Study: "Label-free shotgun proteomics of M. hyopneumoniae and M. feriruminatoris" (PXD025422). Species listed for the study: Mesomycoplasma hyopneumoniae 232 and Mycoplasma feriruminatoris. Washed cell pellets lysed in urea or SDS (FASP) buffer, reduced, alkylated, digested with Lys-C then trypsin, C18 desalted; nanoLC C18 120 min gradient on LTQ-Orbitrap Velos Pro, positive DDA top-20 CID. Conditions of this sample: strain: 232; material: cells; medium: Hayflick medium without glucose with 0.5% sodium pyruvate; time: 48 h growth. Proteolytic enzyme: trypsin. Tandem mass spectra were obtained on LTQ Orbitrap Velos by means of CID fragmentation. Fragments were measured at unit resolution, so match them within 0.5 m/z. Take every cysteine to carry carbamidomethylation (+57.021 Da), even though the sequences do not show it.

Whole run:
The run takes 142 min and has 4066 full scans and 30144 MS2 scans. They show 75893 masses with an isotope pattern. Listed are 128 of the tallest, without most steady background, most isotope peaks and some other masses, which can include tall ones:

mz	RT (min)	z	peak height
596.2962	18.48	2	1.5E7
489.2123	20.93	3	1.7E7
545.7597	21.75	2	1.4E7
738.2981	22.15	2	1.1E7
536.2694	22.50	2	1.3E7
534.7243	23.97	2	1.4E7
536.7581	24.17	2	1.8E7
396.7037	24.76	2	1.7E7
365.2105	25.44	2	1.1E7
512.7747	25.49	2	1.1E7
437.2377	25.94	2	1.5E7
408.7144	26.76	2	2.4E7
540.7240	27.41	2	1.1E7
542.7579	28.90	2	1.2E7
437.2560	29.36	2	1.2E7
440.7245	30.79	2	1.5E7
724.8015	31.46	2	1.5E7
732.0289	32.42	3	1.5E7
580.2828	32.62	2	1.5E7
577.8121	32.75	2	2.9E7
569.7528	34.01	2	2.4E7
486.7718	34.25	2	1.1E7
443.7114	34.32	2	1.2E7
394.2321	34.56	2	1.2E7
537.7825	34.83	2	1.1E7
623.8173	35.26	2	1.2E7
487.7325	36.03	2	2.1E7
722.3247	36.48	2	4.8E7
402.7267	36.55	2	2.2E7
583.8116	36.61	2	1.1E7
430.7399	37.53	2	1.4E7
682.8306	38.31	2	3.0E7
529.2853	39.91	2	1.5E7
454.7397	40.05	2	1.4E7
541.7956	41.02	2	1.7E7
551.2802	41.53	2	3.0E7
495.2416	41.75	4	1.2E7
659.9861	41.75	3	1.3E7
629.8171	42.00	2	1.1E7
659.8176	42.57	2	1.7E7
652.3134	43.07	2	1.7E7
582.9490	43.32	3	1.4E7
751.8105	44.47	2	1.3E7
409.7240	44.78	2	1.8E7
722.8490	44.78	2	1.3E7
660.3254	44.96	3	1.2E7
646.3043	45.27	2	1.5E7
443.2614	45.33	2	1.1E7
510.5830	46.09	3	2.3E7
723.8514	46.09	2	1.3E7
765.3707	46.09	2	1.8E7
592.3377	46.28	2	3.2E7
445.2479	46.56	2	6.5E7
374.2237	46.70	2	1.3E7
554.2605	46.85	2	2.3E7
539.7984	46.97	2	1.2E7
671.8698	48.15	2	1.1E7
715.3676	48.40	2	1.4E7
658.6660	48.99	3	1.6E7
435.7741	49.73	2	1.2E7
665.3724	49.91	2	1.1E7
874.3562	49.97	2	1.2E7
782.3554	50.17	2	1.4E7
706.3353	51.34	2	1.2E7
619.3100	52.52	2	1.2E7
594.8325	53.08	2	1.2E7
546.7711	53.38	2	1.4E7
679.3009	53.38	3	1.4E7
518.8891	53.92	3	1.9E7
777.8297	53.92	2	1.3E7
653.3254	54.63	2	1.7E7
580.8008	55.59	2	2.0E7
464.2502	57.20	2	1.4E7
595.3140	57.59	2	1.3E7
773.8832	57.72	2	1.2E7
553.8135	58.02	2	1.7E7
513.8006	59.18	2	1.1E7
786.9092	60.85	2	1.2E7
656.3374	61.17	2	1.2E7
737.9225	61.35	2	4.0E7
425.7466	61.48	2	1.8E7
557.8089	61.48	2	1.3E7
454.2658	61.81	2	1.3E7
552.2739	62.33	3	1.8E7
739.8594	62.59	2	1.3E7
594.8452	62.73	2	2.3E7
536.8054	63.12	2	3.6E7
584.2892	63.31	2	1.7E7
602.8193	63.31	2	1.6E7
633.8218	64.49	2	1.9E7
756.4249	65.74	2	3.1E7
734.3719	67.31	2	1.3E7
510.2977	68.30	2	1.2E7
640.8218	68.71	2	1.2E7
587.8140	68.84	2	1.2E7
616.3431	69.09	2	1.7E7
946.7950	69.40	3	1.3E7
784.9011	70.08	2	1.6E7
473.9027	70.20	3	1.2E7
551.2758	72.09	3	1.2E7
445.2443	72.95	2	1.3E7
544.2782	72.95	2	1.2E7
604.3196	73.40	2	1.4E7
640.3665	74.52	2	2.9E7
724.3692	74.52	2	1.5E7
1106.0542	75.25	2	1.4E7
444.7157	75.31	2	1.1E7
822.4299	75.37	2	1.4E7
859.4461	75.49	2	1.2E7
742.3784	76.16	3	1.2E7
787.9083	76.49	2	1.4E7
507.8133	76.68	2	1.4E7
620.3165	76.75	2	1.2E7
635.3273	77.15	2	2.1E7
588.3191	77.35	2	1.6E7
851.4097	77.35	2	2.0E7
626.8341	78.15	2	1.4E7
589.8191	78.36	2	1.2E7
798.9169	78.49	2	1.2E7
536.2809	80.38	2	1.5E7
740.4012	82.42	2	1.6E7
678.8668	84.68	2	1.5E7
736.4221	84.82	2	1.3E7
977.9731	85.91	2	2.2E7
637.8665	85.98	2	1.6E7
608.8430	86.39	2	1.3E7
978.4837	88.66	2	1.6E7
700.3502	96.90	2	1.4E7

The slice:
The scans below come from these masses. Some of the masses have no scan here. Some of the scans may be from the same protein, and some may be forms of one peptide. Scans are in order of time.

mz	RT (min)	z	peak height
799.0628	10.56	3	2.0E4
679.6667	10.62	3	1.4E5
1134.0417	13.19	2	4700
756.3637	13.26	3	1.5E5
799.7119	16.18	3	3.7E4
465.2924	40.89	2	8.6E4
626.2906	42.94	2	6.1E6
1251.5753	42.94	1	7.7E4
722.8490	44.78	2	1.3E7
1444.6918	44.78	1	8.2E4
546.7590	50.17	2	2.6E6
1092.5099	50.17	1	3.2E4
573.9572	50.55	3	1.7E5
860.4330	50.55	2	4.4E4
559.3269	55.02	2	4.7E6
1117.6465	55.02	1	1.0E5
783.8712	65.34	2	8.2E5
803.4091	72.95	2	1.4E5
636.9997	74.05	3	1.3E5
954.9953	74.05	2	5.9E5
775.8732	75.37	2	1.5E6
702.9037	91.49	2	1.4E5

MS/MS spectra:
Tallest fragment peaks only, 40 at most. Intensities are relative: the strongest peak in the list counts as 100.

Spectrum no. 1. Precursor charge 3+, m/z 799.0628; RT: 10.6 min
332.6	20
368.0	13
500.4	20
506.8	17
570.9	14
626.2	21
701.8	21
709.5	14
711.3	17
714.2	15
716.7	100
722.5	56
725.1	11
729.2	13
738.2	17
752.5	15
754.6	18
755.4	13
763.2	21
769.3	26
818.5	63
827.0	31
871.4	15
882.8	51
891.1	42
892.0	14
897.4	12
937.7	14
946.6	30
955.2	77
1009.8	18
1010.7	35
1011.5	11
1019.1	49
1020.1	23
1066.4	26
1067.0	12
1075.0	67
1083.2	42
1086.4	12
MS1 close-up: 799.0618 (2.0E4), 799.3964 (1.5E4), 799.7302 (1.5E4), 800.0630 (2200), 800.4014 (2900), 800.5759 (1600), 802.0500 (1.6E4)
Ions assigned: 500.4 = y4 | 506.8 = y8 2+ | 570.9 = y9 2+ +Q | 763.2 = y12 2+ +QQQ | 827.0 = y13 2+ +Q | 891.1 = y14 2+ +Q | 955.2 = y15 2+ +Q | 1019.1 = y16 2+ +Q | 1083.2 = y17 2+ +Q | 722.5 = y17 3+ | 871.4 = b7
First choice: TEQQQQQQQQQQQQQPQKK (confident)

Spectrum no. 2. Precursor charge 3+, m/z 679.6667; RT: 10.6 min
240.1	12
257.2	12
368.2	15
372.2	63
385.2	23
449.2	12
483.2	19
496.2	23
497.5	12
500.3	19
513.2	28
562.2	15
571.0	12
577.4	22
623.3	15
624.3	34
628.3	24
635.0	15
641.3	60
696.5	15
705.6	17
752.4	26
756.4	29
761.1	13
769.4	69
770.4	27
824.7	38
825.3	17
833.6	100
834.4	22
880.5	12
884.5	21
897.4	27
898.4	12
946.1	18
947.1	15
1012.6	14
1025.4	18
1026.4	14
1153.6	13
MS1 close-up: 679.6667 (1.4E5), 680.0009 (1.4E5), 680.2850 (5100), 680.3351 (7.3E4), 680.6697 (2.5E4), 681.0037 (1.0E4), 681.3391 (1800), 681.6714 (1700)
Ions assigned: 372.2 = y3 +PQK | 500.3 = y4 +Q | 628.3 = y5 +Q | 756.4 = y6 +Q | 884.5 = y7 +Q | 1012.6 = y8 +Q | 571.0 = y9 2+ +Q | 635.0 = y10 2+ +Q | 385.2 = b3 +QQQ | 513.2 = b4 +Q | 897.4 = b7 +QQQ | 449.2 = b7 2+ | 1025.4 = b8 +Q | 1153.6 = b9 +Q | 577.4 = b9 2+ | 705.6 = b11 2+ +QQ | 833.6 = b13 2+ +QQ | 946.1 = b15 2+ +PQ | 483.2 = y4-NH3 | 240.1 = b2-NH3 | 368.2 = b3-NH3 | 496.2 = b4-NH3 | 623.3 = b5-H2O | 624.3 = b5-NH3 | 752.4 = b6-NH3 | 880.5 = b7-NH3 | 696.5 = b11-H2O 2+ | 824.7 = b13-H2O 2+ | 257.2 = b2 or y2-H2O | 641.3 = b5 or b10 2+ | 769.4 = b6 or b12 2+ | 898.4 = b7 isotope | 1026.4 = b8 isotope
First choice: QQQQQQQQQQQQQPQK (confident)

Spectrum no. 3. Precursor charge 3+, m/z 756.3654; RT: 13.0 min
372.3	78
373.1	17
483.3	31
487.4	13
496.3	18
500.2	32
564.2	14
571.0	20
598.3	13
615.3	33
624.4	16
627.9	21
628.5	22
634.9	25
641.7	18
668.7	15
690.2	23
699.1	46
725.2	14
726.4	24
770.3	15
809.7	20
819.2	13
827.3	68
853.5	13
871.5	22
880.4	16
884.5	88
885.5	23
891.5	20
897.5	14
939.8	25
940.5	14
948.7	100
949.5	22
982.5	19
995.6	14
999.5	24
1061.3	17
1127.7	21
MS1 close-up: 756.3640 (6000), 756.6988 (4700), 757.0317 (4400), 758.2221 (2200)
Relative to scan 1, this peptide measures about 128.09 Da lighter. The peaks in common include scan 1's b7. Shifted by that mass, divided by the ion's charge: that scan's y4 to 372.3 (y3 here), y12 2+ to 699.1 (y11 2+ here), y14 2+ to 827.3 (y13 2+ here).
Ions assigned: 372.3 = y3 +PQK | 500.2 = y4 +Q | 884.5 = y7 +QQQ | 571.0 = y9 2+ +QQ | 634.9 = y10 2+ +Q | 699.1 = y11 2+ +Q | 827.3 = y13 2+ +QQ | 487.4 = b4 | 615.3 = b5 +Q | 871.5 = b7 +QQ | 999.5 = b8 +Q | 1127.7 = b9 +Q | 564.2 = b9 2+ | 948.7 = b15 2+ | 1061.3 = b17 2+ +PQ | 598.3 = b5-NH3 | 726.4 = b6-NH3 | 853.5 = b7-H2O | 982.5 = b8-NH3 | 628.5 = b10 2+ or y5 | 373.1 = y3 isotope | 885.5 = y7 isotope
First choice: TEQQQQQQQQQQQQQPQK (confident)

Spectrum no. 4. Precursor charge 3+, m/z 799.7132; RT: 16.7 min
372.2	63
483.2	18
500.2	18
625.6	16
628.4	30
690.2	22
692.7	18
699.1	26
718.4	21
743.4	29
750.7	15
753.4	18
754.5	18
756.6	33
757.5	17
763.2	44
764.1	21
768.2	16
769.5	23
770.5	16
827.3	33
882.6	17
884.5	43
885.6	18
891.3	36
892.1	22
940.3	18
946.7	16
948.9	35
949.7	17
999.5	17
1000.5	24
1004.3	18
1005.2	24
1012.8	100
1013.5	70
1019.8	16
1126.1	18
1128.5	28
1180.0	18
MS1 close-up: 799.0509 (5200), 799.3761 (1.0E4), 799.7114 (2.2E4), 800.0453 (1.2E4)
Ions assigned: nothing assigned
First choice: unassigned

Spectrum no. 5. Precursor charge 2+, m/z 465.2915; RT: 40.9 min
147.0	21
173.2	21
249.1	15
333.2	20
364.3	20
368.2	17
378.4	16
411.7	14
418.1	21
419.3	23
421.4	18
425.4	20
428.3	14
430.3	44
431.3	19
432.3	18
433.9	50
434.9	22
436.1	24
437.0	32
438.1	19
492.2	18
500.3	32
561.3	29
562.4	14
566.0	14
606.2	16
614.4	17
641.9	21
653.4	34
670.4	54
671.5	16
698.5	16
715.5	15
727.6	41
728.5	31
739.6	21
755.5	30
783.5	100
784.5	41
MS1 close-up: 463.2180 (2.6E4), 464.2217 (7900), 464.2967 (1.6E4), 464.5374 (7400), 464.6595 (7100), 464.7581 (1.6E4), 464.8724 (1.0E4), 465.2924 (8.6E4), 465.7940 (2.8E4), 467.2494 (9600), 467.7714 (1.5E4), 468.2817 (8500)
Ions assigned: 147.0 = y1 +K | 430.3 = y4 +LGL | 715.5 = y6 +RE | 500.3 = b4 | 670.4 = b6 +LG | 783.5 = b7 +L | 653.4 = b6-NH3 | 671.5 = b6 isotope | 784.5 = b7 isotope
First choice: TIRELGLK (fairly confident)

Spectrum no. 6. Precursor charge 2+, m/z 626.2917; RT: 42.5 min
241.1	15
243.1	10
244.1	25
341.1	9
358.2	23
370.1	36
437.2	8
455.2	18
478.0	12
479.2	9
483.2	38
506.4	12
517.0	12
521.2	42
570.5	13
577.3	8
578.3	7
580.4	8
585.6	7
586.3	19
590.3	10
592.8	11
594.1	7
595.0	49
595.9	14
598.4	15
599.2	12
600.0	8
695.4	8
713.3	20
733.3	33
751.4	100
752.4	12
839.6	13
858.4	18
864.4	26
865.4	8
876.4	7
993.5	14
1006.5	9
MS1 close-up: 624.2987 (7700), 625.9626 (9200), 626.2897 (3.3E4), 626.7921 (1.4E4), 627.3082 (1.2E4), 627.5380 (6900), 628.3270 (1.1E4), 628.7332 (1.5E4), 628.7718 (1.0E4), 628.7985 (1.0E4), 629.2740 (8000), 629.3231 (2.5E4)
Ions assigned: 244.1 = y2 +PK | 358.2 = y3 +N | 521.2 = y4 +Y | 751.4 = y6 +ET | 864.4 = y7 +L | 993.5 = y8 +E | 341.1 = y3-NH3 | 241.1 = b2-H2O | 370.1 = b3-H2O | 483.2 = b4-H2O | 713.3 = b6-H2O | 876.4 = b7-H2O | 752.4 = y6 isotope | 865.4 = y7 isotope
First choice: EEELETYNPK (confident)

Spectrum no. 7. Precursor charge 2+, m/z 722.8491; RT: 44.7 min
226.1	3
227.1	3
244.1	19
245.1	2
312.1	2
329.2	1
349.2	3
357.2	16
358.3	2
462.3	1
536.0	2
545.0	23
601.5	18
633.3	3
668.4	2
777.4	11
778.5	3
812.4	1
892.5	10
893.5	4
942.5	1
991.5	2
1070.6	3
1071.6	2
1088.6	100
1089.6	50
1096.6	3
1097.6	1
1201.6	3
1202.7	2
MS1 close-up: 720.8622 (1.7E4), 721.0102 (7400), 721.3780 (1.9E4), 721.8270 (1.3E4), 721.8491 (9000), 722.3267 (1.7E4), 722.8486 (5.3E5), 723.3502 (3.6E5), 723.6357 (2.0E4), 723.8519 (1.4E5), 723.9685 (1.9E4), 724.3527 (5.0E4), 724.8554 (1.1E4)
Ions assigned: 349.2 = y3 +SDK | 462.3 = y4 +I | 633.3 = y6 +GN | 777.4 = y8 +GS | 892.5 = y9 +D | 991.5 = y10 +V | 1088.6 = y11 +P | 545.0 = y11 2+ | 1201.6 = y12 +I | 601.5 = y12 2+ | 244.1 = b2 +DQ | 357.2 = b3 +I | 668.4 = b6 +PVD | 812.4 = b8 +GS | 1096.6 = b11 +GNI | 1070.6 = y11-H2O | 226.1 = b2-H2O | 329.2 = a3 | 358.3 = b3 isotope | 778.5 = y8 isotope | 893.5 = y9 isotope | 1089.6 = y11 isotope | 1097.6 = b11 isotope | 1202.7 = y12 isotope
First choice: DQIPVDGSGNISDK (confident)

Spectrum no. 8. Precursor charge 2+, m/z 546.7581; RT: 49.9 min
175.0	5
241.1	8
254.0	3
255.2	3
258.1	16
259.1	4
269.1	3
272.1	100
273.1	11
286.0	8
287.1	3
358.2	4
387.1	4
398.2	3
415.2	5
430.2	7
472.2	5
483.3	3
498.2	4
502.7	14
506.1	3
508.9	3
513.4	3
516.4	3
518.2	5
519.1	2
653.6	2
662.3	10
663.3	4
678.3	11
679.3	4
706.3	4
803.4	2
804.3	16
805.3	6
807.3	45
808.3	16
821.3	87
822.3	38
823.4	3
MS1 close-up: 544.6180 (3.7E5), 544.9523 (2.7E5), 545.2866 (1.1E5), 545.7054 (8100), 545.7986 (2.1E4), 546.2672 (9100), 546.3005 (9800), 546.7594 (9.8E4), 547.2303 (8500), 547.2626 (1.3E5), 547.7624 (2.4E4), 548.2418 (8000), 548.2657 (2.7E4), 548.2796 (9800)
Ions assigned: 175.0 = y1 +R | 272.1 = y2 +P | 678.3 = y5 +QYD | 807.3 = y6 +E | 286.0 = b2 +WV | 415.2 = b3 +E | 706.3 = b5 +QY | 821.3 = b6 +D | 254.0 = y2-H2O | 398.2 = b3-NH3 | 804.3 = b6-NH3 | 258.1 = a2 | 679.3 = y5 isotope | 805.3 = b6-NH3 isotope | 808.3 = y6 isotope | 822.3 = b6 isotope
First choice: WVEQYDPR (confident)

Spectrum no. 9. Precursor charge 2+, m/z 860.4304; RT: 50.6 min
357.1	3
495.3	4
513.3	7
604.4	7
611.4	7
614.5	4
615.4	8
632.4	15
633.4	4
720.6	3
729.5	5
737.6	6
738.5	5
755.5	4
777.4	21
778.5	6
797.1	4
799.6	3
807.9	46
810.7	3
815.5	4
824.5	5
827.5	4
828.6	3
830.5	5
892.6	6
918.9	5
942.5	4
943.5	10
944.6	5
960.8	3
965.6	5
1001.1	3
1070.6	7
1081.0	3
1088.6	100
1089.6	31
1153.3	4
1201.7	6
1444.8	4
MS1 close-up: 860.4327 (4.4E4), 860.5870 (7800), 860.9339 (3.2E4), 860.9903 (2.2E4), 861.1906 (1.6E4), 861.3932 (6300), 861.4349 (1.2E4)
Compared with scan 7, this peptide measures about 275.16 Da heavier. Recurring here: that scan's y8, y9, y11 and y12. Moved by the same mass: scan 7's b3 to 632.4 (b5 here), b6 to 943.5 (b8 here).
Ions assigned: 777.4 = y8 | 892.6 = y9 +D | 1088.6 = y11 +PV | 1201.7 = y12 +I | 1444.8 = y14 +DQ | 632.4 = b5 | 729.5 = b6 +P | 943.5 = b8 +VD | 614.5 = b5-H2O | 604.4 = a5 | 778.5 = y8 isotope | 944.6 = b8 isotope | 1089.6 = y11 isotope
First choice: FKDQIPVDGSGNISDK (confident)

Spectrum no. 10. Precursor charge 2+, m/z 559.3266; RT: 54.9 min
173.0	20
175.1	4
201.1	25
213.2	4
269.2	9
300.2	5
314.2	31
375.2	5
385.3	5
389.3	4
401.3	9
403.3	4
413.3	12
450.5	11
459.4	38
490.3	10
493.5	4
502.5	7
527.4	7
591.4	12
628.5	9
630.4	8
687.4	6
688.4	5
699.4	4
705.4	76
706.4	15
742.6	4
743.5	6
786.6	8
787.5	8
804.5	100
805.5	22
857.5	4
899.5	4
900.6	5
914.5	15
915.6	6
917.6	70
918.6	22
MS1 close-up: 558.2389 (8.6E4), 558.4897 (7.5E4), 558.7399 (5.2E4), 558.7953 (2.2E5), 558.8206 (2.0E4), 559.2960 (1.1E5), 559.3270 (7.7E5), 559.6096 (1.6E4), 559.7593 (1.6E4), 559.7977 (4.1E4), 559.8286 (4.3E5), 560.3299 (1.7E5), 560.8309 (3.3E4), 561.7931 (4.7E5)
Ions assigned: 389.3 = y3 +IEK | 490.3 = y4 +T | 591.4 = y5 +T | 705.4 = y6 +N | 804.5 = y7 +V | 917.6 = y8 +I | 459.4 = y8 2+ | 201.1 = b2 +SL | 314.2 = b3 +I | 413.3 = b4 +V | 527.4 = b5 +N | 628.5 = b6 +T | 687.4 = y6-H2O | 899.5 = y8-H2O | 900.6 = y8-NH3 | 450.5 = y8-H2O 2+ | 173.0 = a2 | 385.3 = a4 | 706.4 = y6 isotope | 805.5 = y7 isotope | 918.6 = y8 isotope
First choice: SLIVNTTIEK (confident)

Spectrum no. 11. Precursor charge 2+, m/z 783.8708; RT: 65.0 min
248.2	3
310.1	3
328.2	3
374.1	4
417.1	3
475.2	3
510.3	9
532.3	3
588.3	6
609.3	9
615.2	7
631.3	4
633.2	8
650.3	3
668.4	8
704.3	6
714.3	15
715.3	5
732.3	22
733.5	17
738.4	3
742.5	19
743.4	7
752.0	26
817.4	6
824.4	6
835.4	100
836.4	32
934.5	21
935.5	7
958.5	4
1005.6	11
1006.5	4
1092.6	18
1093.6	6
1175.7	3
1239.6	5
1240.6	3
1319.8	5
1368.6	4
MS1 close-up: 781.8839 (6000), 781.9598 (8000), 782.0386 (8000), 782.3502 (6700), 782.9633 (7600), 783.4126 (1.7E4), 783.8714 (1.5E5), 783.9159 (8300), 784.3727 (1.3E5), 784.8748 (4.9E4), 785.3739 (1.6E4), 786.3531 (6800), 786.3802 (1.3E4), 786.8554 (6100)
Ions assigned: 248.2 = y2 +TK | 510.3 = y4 +FD | 609.3 = y5 +V | 738.4 = y6 +E | 835.4 = y7 +P | 934.5 = y8 +V | 1005.6 = y9 +A | 1092.6 = y10 +S | 1239.6 = y11 +M[+15.9949] | 1368.6 = y12 +E | 328.2 = b3 +TPE | 475.2 = b4 +M[+15.9949] | 633.2 = b6 +SA | 732.3 = b7 +V | 958.5 = b9 +PE | 1319.8 = b12 +VFD | 817.4 = y7-H2O | 310.1 = b3-H2O | 615.2 = b6-H2O | 714.3 = b7-H2O | 704.3 = a7 | 836.4 = y7 isotope | 935.5 = y8 isotope | 1006.5 = y9 isotope | 1093.6 = y10 isotope | 1240.6 = y11 isotope
First choice: TPEM[+15.9949]SAVPEVFDTK (confident)

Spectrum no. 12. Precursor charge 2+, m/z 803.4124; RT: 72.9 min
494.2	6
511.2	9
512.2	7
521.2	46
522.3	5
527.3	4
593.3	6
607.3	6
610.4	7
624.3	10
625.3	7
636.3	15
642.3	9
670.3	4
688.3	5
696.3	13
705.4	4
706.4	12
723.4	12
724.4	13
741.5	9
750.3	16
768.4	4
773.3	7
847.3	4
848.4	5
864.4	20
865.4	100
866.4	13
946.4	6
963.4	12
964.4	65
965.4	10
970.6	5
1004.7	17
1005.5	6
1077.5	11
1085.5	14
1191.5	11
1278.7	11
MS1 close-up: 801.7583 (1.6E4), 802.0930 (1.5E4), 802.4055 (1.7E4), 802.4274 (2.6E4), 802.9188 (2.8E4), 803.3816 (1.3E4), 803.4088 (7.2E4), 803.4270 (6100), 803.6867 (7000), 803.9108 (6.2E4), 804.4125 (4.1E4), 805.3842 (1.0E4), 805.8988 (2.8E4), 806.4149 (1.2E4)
Ions assigned: 521.2 = y4 | 636.3 = y5 +D | 750.3 = y6 +N | 865.4 = y7 +N[+0.9840] | 964.4 = y8 +V | 1077.5 = y9 +L | 1191.5 = y10 +N | 696.3 = y12 2+ +LS | 642.3 = b6 | 741.5 = b7 +V | 970.6 = b9 +N[+0.9840]N | 1085.5 = b10 +D | 847.3 = y7-H2O | 848.4 = y7-NH3 | 946.4 = y8-H2O | 511.2 = b5-H2O | 624.3 = b6-H2O | 723.4 = b7-H2O | 724.4 = b7-NH3 | 1278.7 = y11 or b12-H2O | 522.3 = y4 isotope | 866.4 = y7 isotope | 965.4 = y8 isotope
First choice: LTLSNLVN[+0.9840]NDPNYK (leaning); or LTLSNLVNN[+0.9840]DPNYK (doubtful)
The fragments leave the site open.

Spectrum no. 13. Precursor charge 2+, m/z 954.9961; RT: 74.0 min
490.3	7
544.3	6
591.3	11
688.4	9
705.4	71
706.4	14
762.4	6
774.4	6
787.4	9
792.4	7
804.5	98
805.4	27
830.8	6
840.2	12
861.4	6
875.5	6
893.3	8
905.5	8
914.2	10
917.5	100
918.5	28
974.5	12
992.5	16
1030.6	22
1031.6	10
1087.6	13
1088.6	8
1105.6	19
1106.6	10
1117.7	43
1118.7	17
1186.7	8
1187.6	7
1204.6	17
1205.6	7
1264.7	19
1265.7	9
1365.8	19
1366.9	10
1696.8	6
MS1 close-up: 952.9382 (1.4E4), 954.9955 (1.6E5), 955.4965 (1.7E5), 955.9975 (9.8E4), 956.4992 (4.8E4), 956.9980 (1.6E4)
Against scan 10, this peptide measures about 791.34 Da heavier. Recurring here: that scan's y4, y5, y6, y7 and y8. Moved by the same mass: scan 10's b2 to 992.5 (b9 here), b3 to 1105.6 (b10 here), b4 to 1204.6 (b11 here).
Ions assigned: 490.3 = y4 | 591.3 = y5 +T | 705.4 = y6 +N | 804.5 = y7 +V | 917.5 = y8 +I | 1030.6 = y9 +L | 1117.7 = y10 +S | 1264.7 = y11 +M[+15.9949] | 1365.8 = y12 +T | 1696.8 = y15 +SDE | 905.5 = y16 2+ +L | 544.3 = b5 | 792.4 = b7 +TM[+15.9949] | 992.5 = b9 +SL | 1105.6 = b10 +I | 1204.6 = b11 +V | 688.4 = y6-NH3 | 787.4 = y7-NH3 | 840.2 = y15-H2O 2+ | 774.4 = b7-H2O | 861.4 = b8-H2O | 974.5 = b9-H2O | 1087.6 = b10-H2O | 1186.7 = b11-H2O | 706.4 = y6 isotope | 918.5 = y8 isotope | 1031.6 = y9 isotope | 1088.6 = b10-H2O isotope | 1106.6 = b10 isotope | 1118.7 = y10 isotope | 1187.6 = b11-H2O isotope | 1205.6 = b11 isotope | 1265.7 = y11 isotope | 1366.9 = y12 isotope
First choice: VLSDETM[+15.9949]SLIVNTTIEK (confident)

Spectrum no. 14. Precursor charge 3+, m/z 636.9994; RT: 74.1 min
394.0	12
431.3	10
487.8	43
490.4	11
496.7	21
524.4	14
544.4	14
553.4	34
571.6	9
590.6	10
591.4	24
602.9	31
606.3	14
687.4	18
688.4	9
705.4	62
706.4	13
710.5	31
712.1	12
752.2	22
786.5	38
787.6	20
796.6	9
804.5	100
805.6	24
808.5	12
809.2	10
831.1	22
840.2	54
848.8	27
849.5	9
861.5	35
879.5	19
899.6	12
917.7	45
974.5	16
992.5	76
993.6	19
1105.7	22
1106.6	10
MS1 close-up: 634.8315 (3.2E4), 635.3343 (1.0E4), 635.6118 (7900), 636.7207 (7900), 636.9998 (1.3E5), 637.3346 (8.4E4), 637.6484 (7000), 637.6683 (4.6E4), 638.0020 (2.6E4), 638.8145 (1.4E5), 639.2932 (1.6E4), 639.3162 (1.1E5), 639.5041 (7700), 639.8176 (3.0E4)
Same neutral mass as scan 13, in a different charge state and at about the same time. The peaks in common include that scan's b5, b9, b10, y4, y5, y6, y7 and y8.
Ions assigned: 490.4 = y4 | 591.4 = y5 +T | 705.4 = y6 +N | 804.5 = y7 +V | 917.7 = y8 +I | 848.8 = y15 2+ | 544.4 = b5 | 879.5 = b8 +TM[+15.9949]S | 992.5 = b9 +L | 496.7 = b9 2+ | 1105.7 = b10 +I | 553.4 = b10 2+ | 602.9 = b11 2+ +V | 710.5 = b13 2+ +NT | 687.4 = y6-H2O | 796.6 = y14-H2O 2+ | 431.3 = b8-H2O 2+ | 974.5 = b9-H2O | 487.8 = b9-H2O 2+ | 752.2 = b14-H2O 2+ | 688.4 = y6-H2O isotope | 706.4 = y6 isotope | 993.6 = b9 isotope | 1106.6 = b10 isotope
First choice: VLSDETM[+15.9949]SLIVNTTIEK (confident)

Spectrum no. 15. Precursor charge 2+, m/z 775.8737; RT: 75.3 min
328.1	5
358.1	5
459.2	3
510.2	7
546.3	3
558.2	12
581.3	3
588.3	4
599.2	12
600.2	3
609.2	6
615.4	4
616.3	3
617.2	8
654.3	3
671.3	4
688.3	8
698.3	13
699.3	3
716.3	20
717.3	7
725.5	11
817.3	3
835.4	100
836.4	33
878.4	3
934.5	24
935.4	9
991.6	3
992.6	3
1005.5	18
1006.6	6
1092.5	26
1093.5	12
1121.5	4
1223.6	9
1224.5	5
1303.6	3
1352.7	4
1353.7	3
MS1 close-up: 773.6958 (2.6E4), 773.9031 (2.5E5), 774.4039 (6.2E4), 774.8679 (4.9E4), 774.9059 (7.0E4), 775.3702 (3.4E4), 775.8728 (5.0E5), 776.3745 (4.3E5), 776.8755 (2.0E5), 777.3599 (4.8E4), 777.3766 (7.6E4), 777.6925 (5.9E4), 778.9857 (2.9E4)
Compared with scan 11, this peptide measures about 15.99 Da lighter. Recurring here: scan 11's b3, y4, y5, y7, y8, y9 and y10. Moved by the same mass: scan 11's b4 to 459.2, b6 to 617.2, b7 to 716.3, b12 to 1303.6, y11 to 1223.6.
Ions assigned: 510.2 = y4 | 609.2 = y5 +V | 835.4 = y7 +PE | 934.5 = y8 +V | 1005.5 = y9 +A | 1092.5 = y10 +S | 1223.6 = y11 +M | 1352.7 = y12 +E | 725.5 = y13 2+ +P | 328.1 = b3 +TPE | 459.2 = b4 +M | 546.3 = b5 +S | 617.2 = b6 +A | 716.3 = b7 +V | 1303.6 = b12 | 817.3 = y7-H2O | 599.2 = b6-H2O | 698.3 = b7-H2O | 688.3 = a7 | 717.3 = b7 isotope | 836.4 = y7 isotope | 935.4 = y8 isotope | 1006.6 = y9 isotope | 1093.5 = y10 isotope | 1224.5 = y11 isotope | 1353.7 = y12 isotope
First choice: TPEMSAVPEVFDTK (confident)

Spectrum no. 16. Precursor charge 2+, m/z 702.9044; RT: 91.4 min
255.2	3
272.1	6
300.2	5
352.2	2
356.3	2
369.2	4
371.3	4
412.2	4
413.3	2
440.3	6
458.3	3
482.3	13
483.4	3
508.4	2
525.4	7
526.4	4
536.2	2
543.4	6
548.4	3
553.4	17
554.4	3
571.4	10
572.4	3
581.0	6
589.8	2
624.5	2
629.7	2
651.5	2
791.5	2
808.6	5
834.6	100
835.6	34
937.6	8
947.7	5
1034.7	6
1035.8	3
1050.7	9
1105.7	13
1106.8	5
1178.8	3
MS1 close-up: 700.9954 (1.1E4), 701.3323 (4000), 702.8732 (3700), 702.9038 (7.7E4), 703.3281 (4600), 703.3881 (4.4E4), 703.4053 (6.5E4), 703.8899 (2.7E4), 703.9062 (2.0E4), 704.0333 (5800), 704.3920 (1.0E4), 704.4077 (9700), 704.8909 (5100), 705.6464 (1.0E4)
Ions assigned: 412.2 = y3 +HQQ | 525.4 = y4 +I | 624.5 = y5 +V | 369.2 = y6 2+ +L | 834.6 = y7 +P | 947.7 = y8 +I | 1034.7 = y9 +S | 1105.7 = y10 +A | 300.2 = b2 +WL | 371.3 = b3 +A | 458.3 = b4 +S | 571.4 = b5 +I | 508.4 = y4-NH3 | 440.3 = b4-H2O | 553.4 = b5-H2O | 543.4 = a5 | 554.4 = b5-H2O isotope | 572.4 = b5 isotope | 835.6 = y7 isotope | 1035.8 = y9 isotope | 1106.8 = y10 isotope
First choice: WLASIPLVIHQQ (confident)

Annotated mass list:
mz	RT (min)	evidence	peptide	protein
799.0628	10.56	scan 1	TEQQQQQQQQQQQQQPQKK	mhp493
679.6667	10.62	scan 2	QQQQQQQQQQQQQPQK	mhp493
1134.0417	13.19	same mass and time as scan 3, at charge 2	TEQQQQQQQQQQQQQPQK	mhp493
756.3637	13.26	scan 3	TEQQQQQQQQQQQQQPQK	mhp493
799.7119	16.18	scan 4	unassigned	-
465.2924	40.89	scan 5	TIRELGLK	mhp493
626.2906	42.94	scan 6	EEELETYNPK	mhp493
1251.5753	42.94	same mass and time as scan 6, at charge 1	EEELETYNPK	mhp493
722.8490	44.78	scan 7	DQIPVDGSGNISDK	mhp493
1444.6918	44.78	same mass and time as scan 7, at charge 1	DQIPVDGSGNISDK	mhp493
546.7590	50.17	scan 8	WVEQYDPR	mhp493
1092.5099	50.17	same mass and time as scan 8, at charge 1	WVEQYDPR	mhp493
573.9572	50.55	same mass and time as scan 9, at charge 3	FKDQIPVDGSGNISDK	mhp493
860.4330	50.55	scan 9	FKDQIPVDGSGNISDK	mhp493
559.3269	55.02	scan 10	SLIVNTTIEK	mhp493
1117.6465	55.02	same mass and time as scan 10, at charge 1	SLIVNTTIEK	mhp493
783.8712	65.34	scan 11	TPEM[+15.9949]SAVPEVFDTK	mhp493
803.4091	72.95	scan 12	LTLSNLVN[+0.9840]NDPNYK (site uncertain)	mhp493
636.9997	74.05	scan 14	VLSDETM[+15.9949]SLIVNTTIEK	mhp493
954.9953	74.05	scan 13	VLSDETM[+15.9949]SLIVNTTIEK	mhp493
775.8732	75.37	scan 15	TPEMSAVPEVFDTK	mhp493
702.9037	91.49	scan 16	WLASIPLVIHQQ	mhp493

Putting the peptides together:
- Scans 1, 2, 3, 5, 6, 7, 8, 9, 10, 11, 12, 13, 14, 15 and 16: 13 peptides of Uncharacterized protein (mhp493, Q600G2, Mesomycoplasma hyopneumoniae). These scans cover residues 1160-1198, 1211-1238, 1248-1274, 1279-1288 and 1303-1316 of its 1879 residues.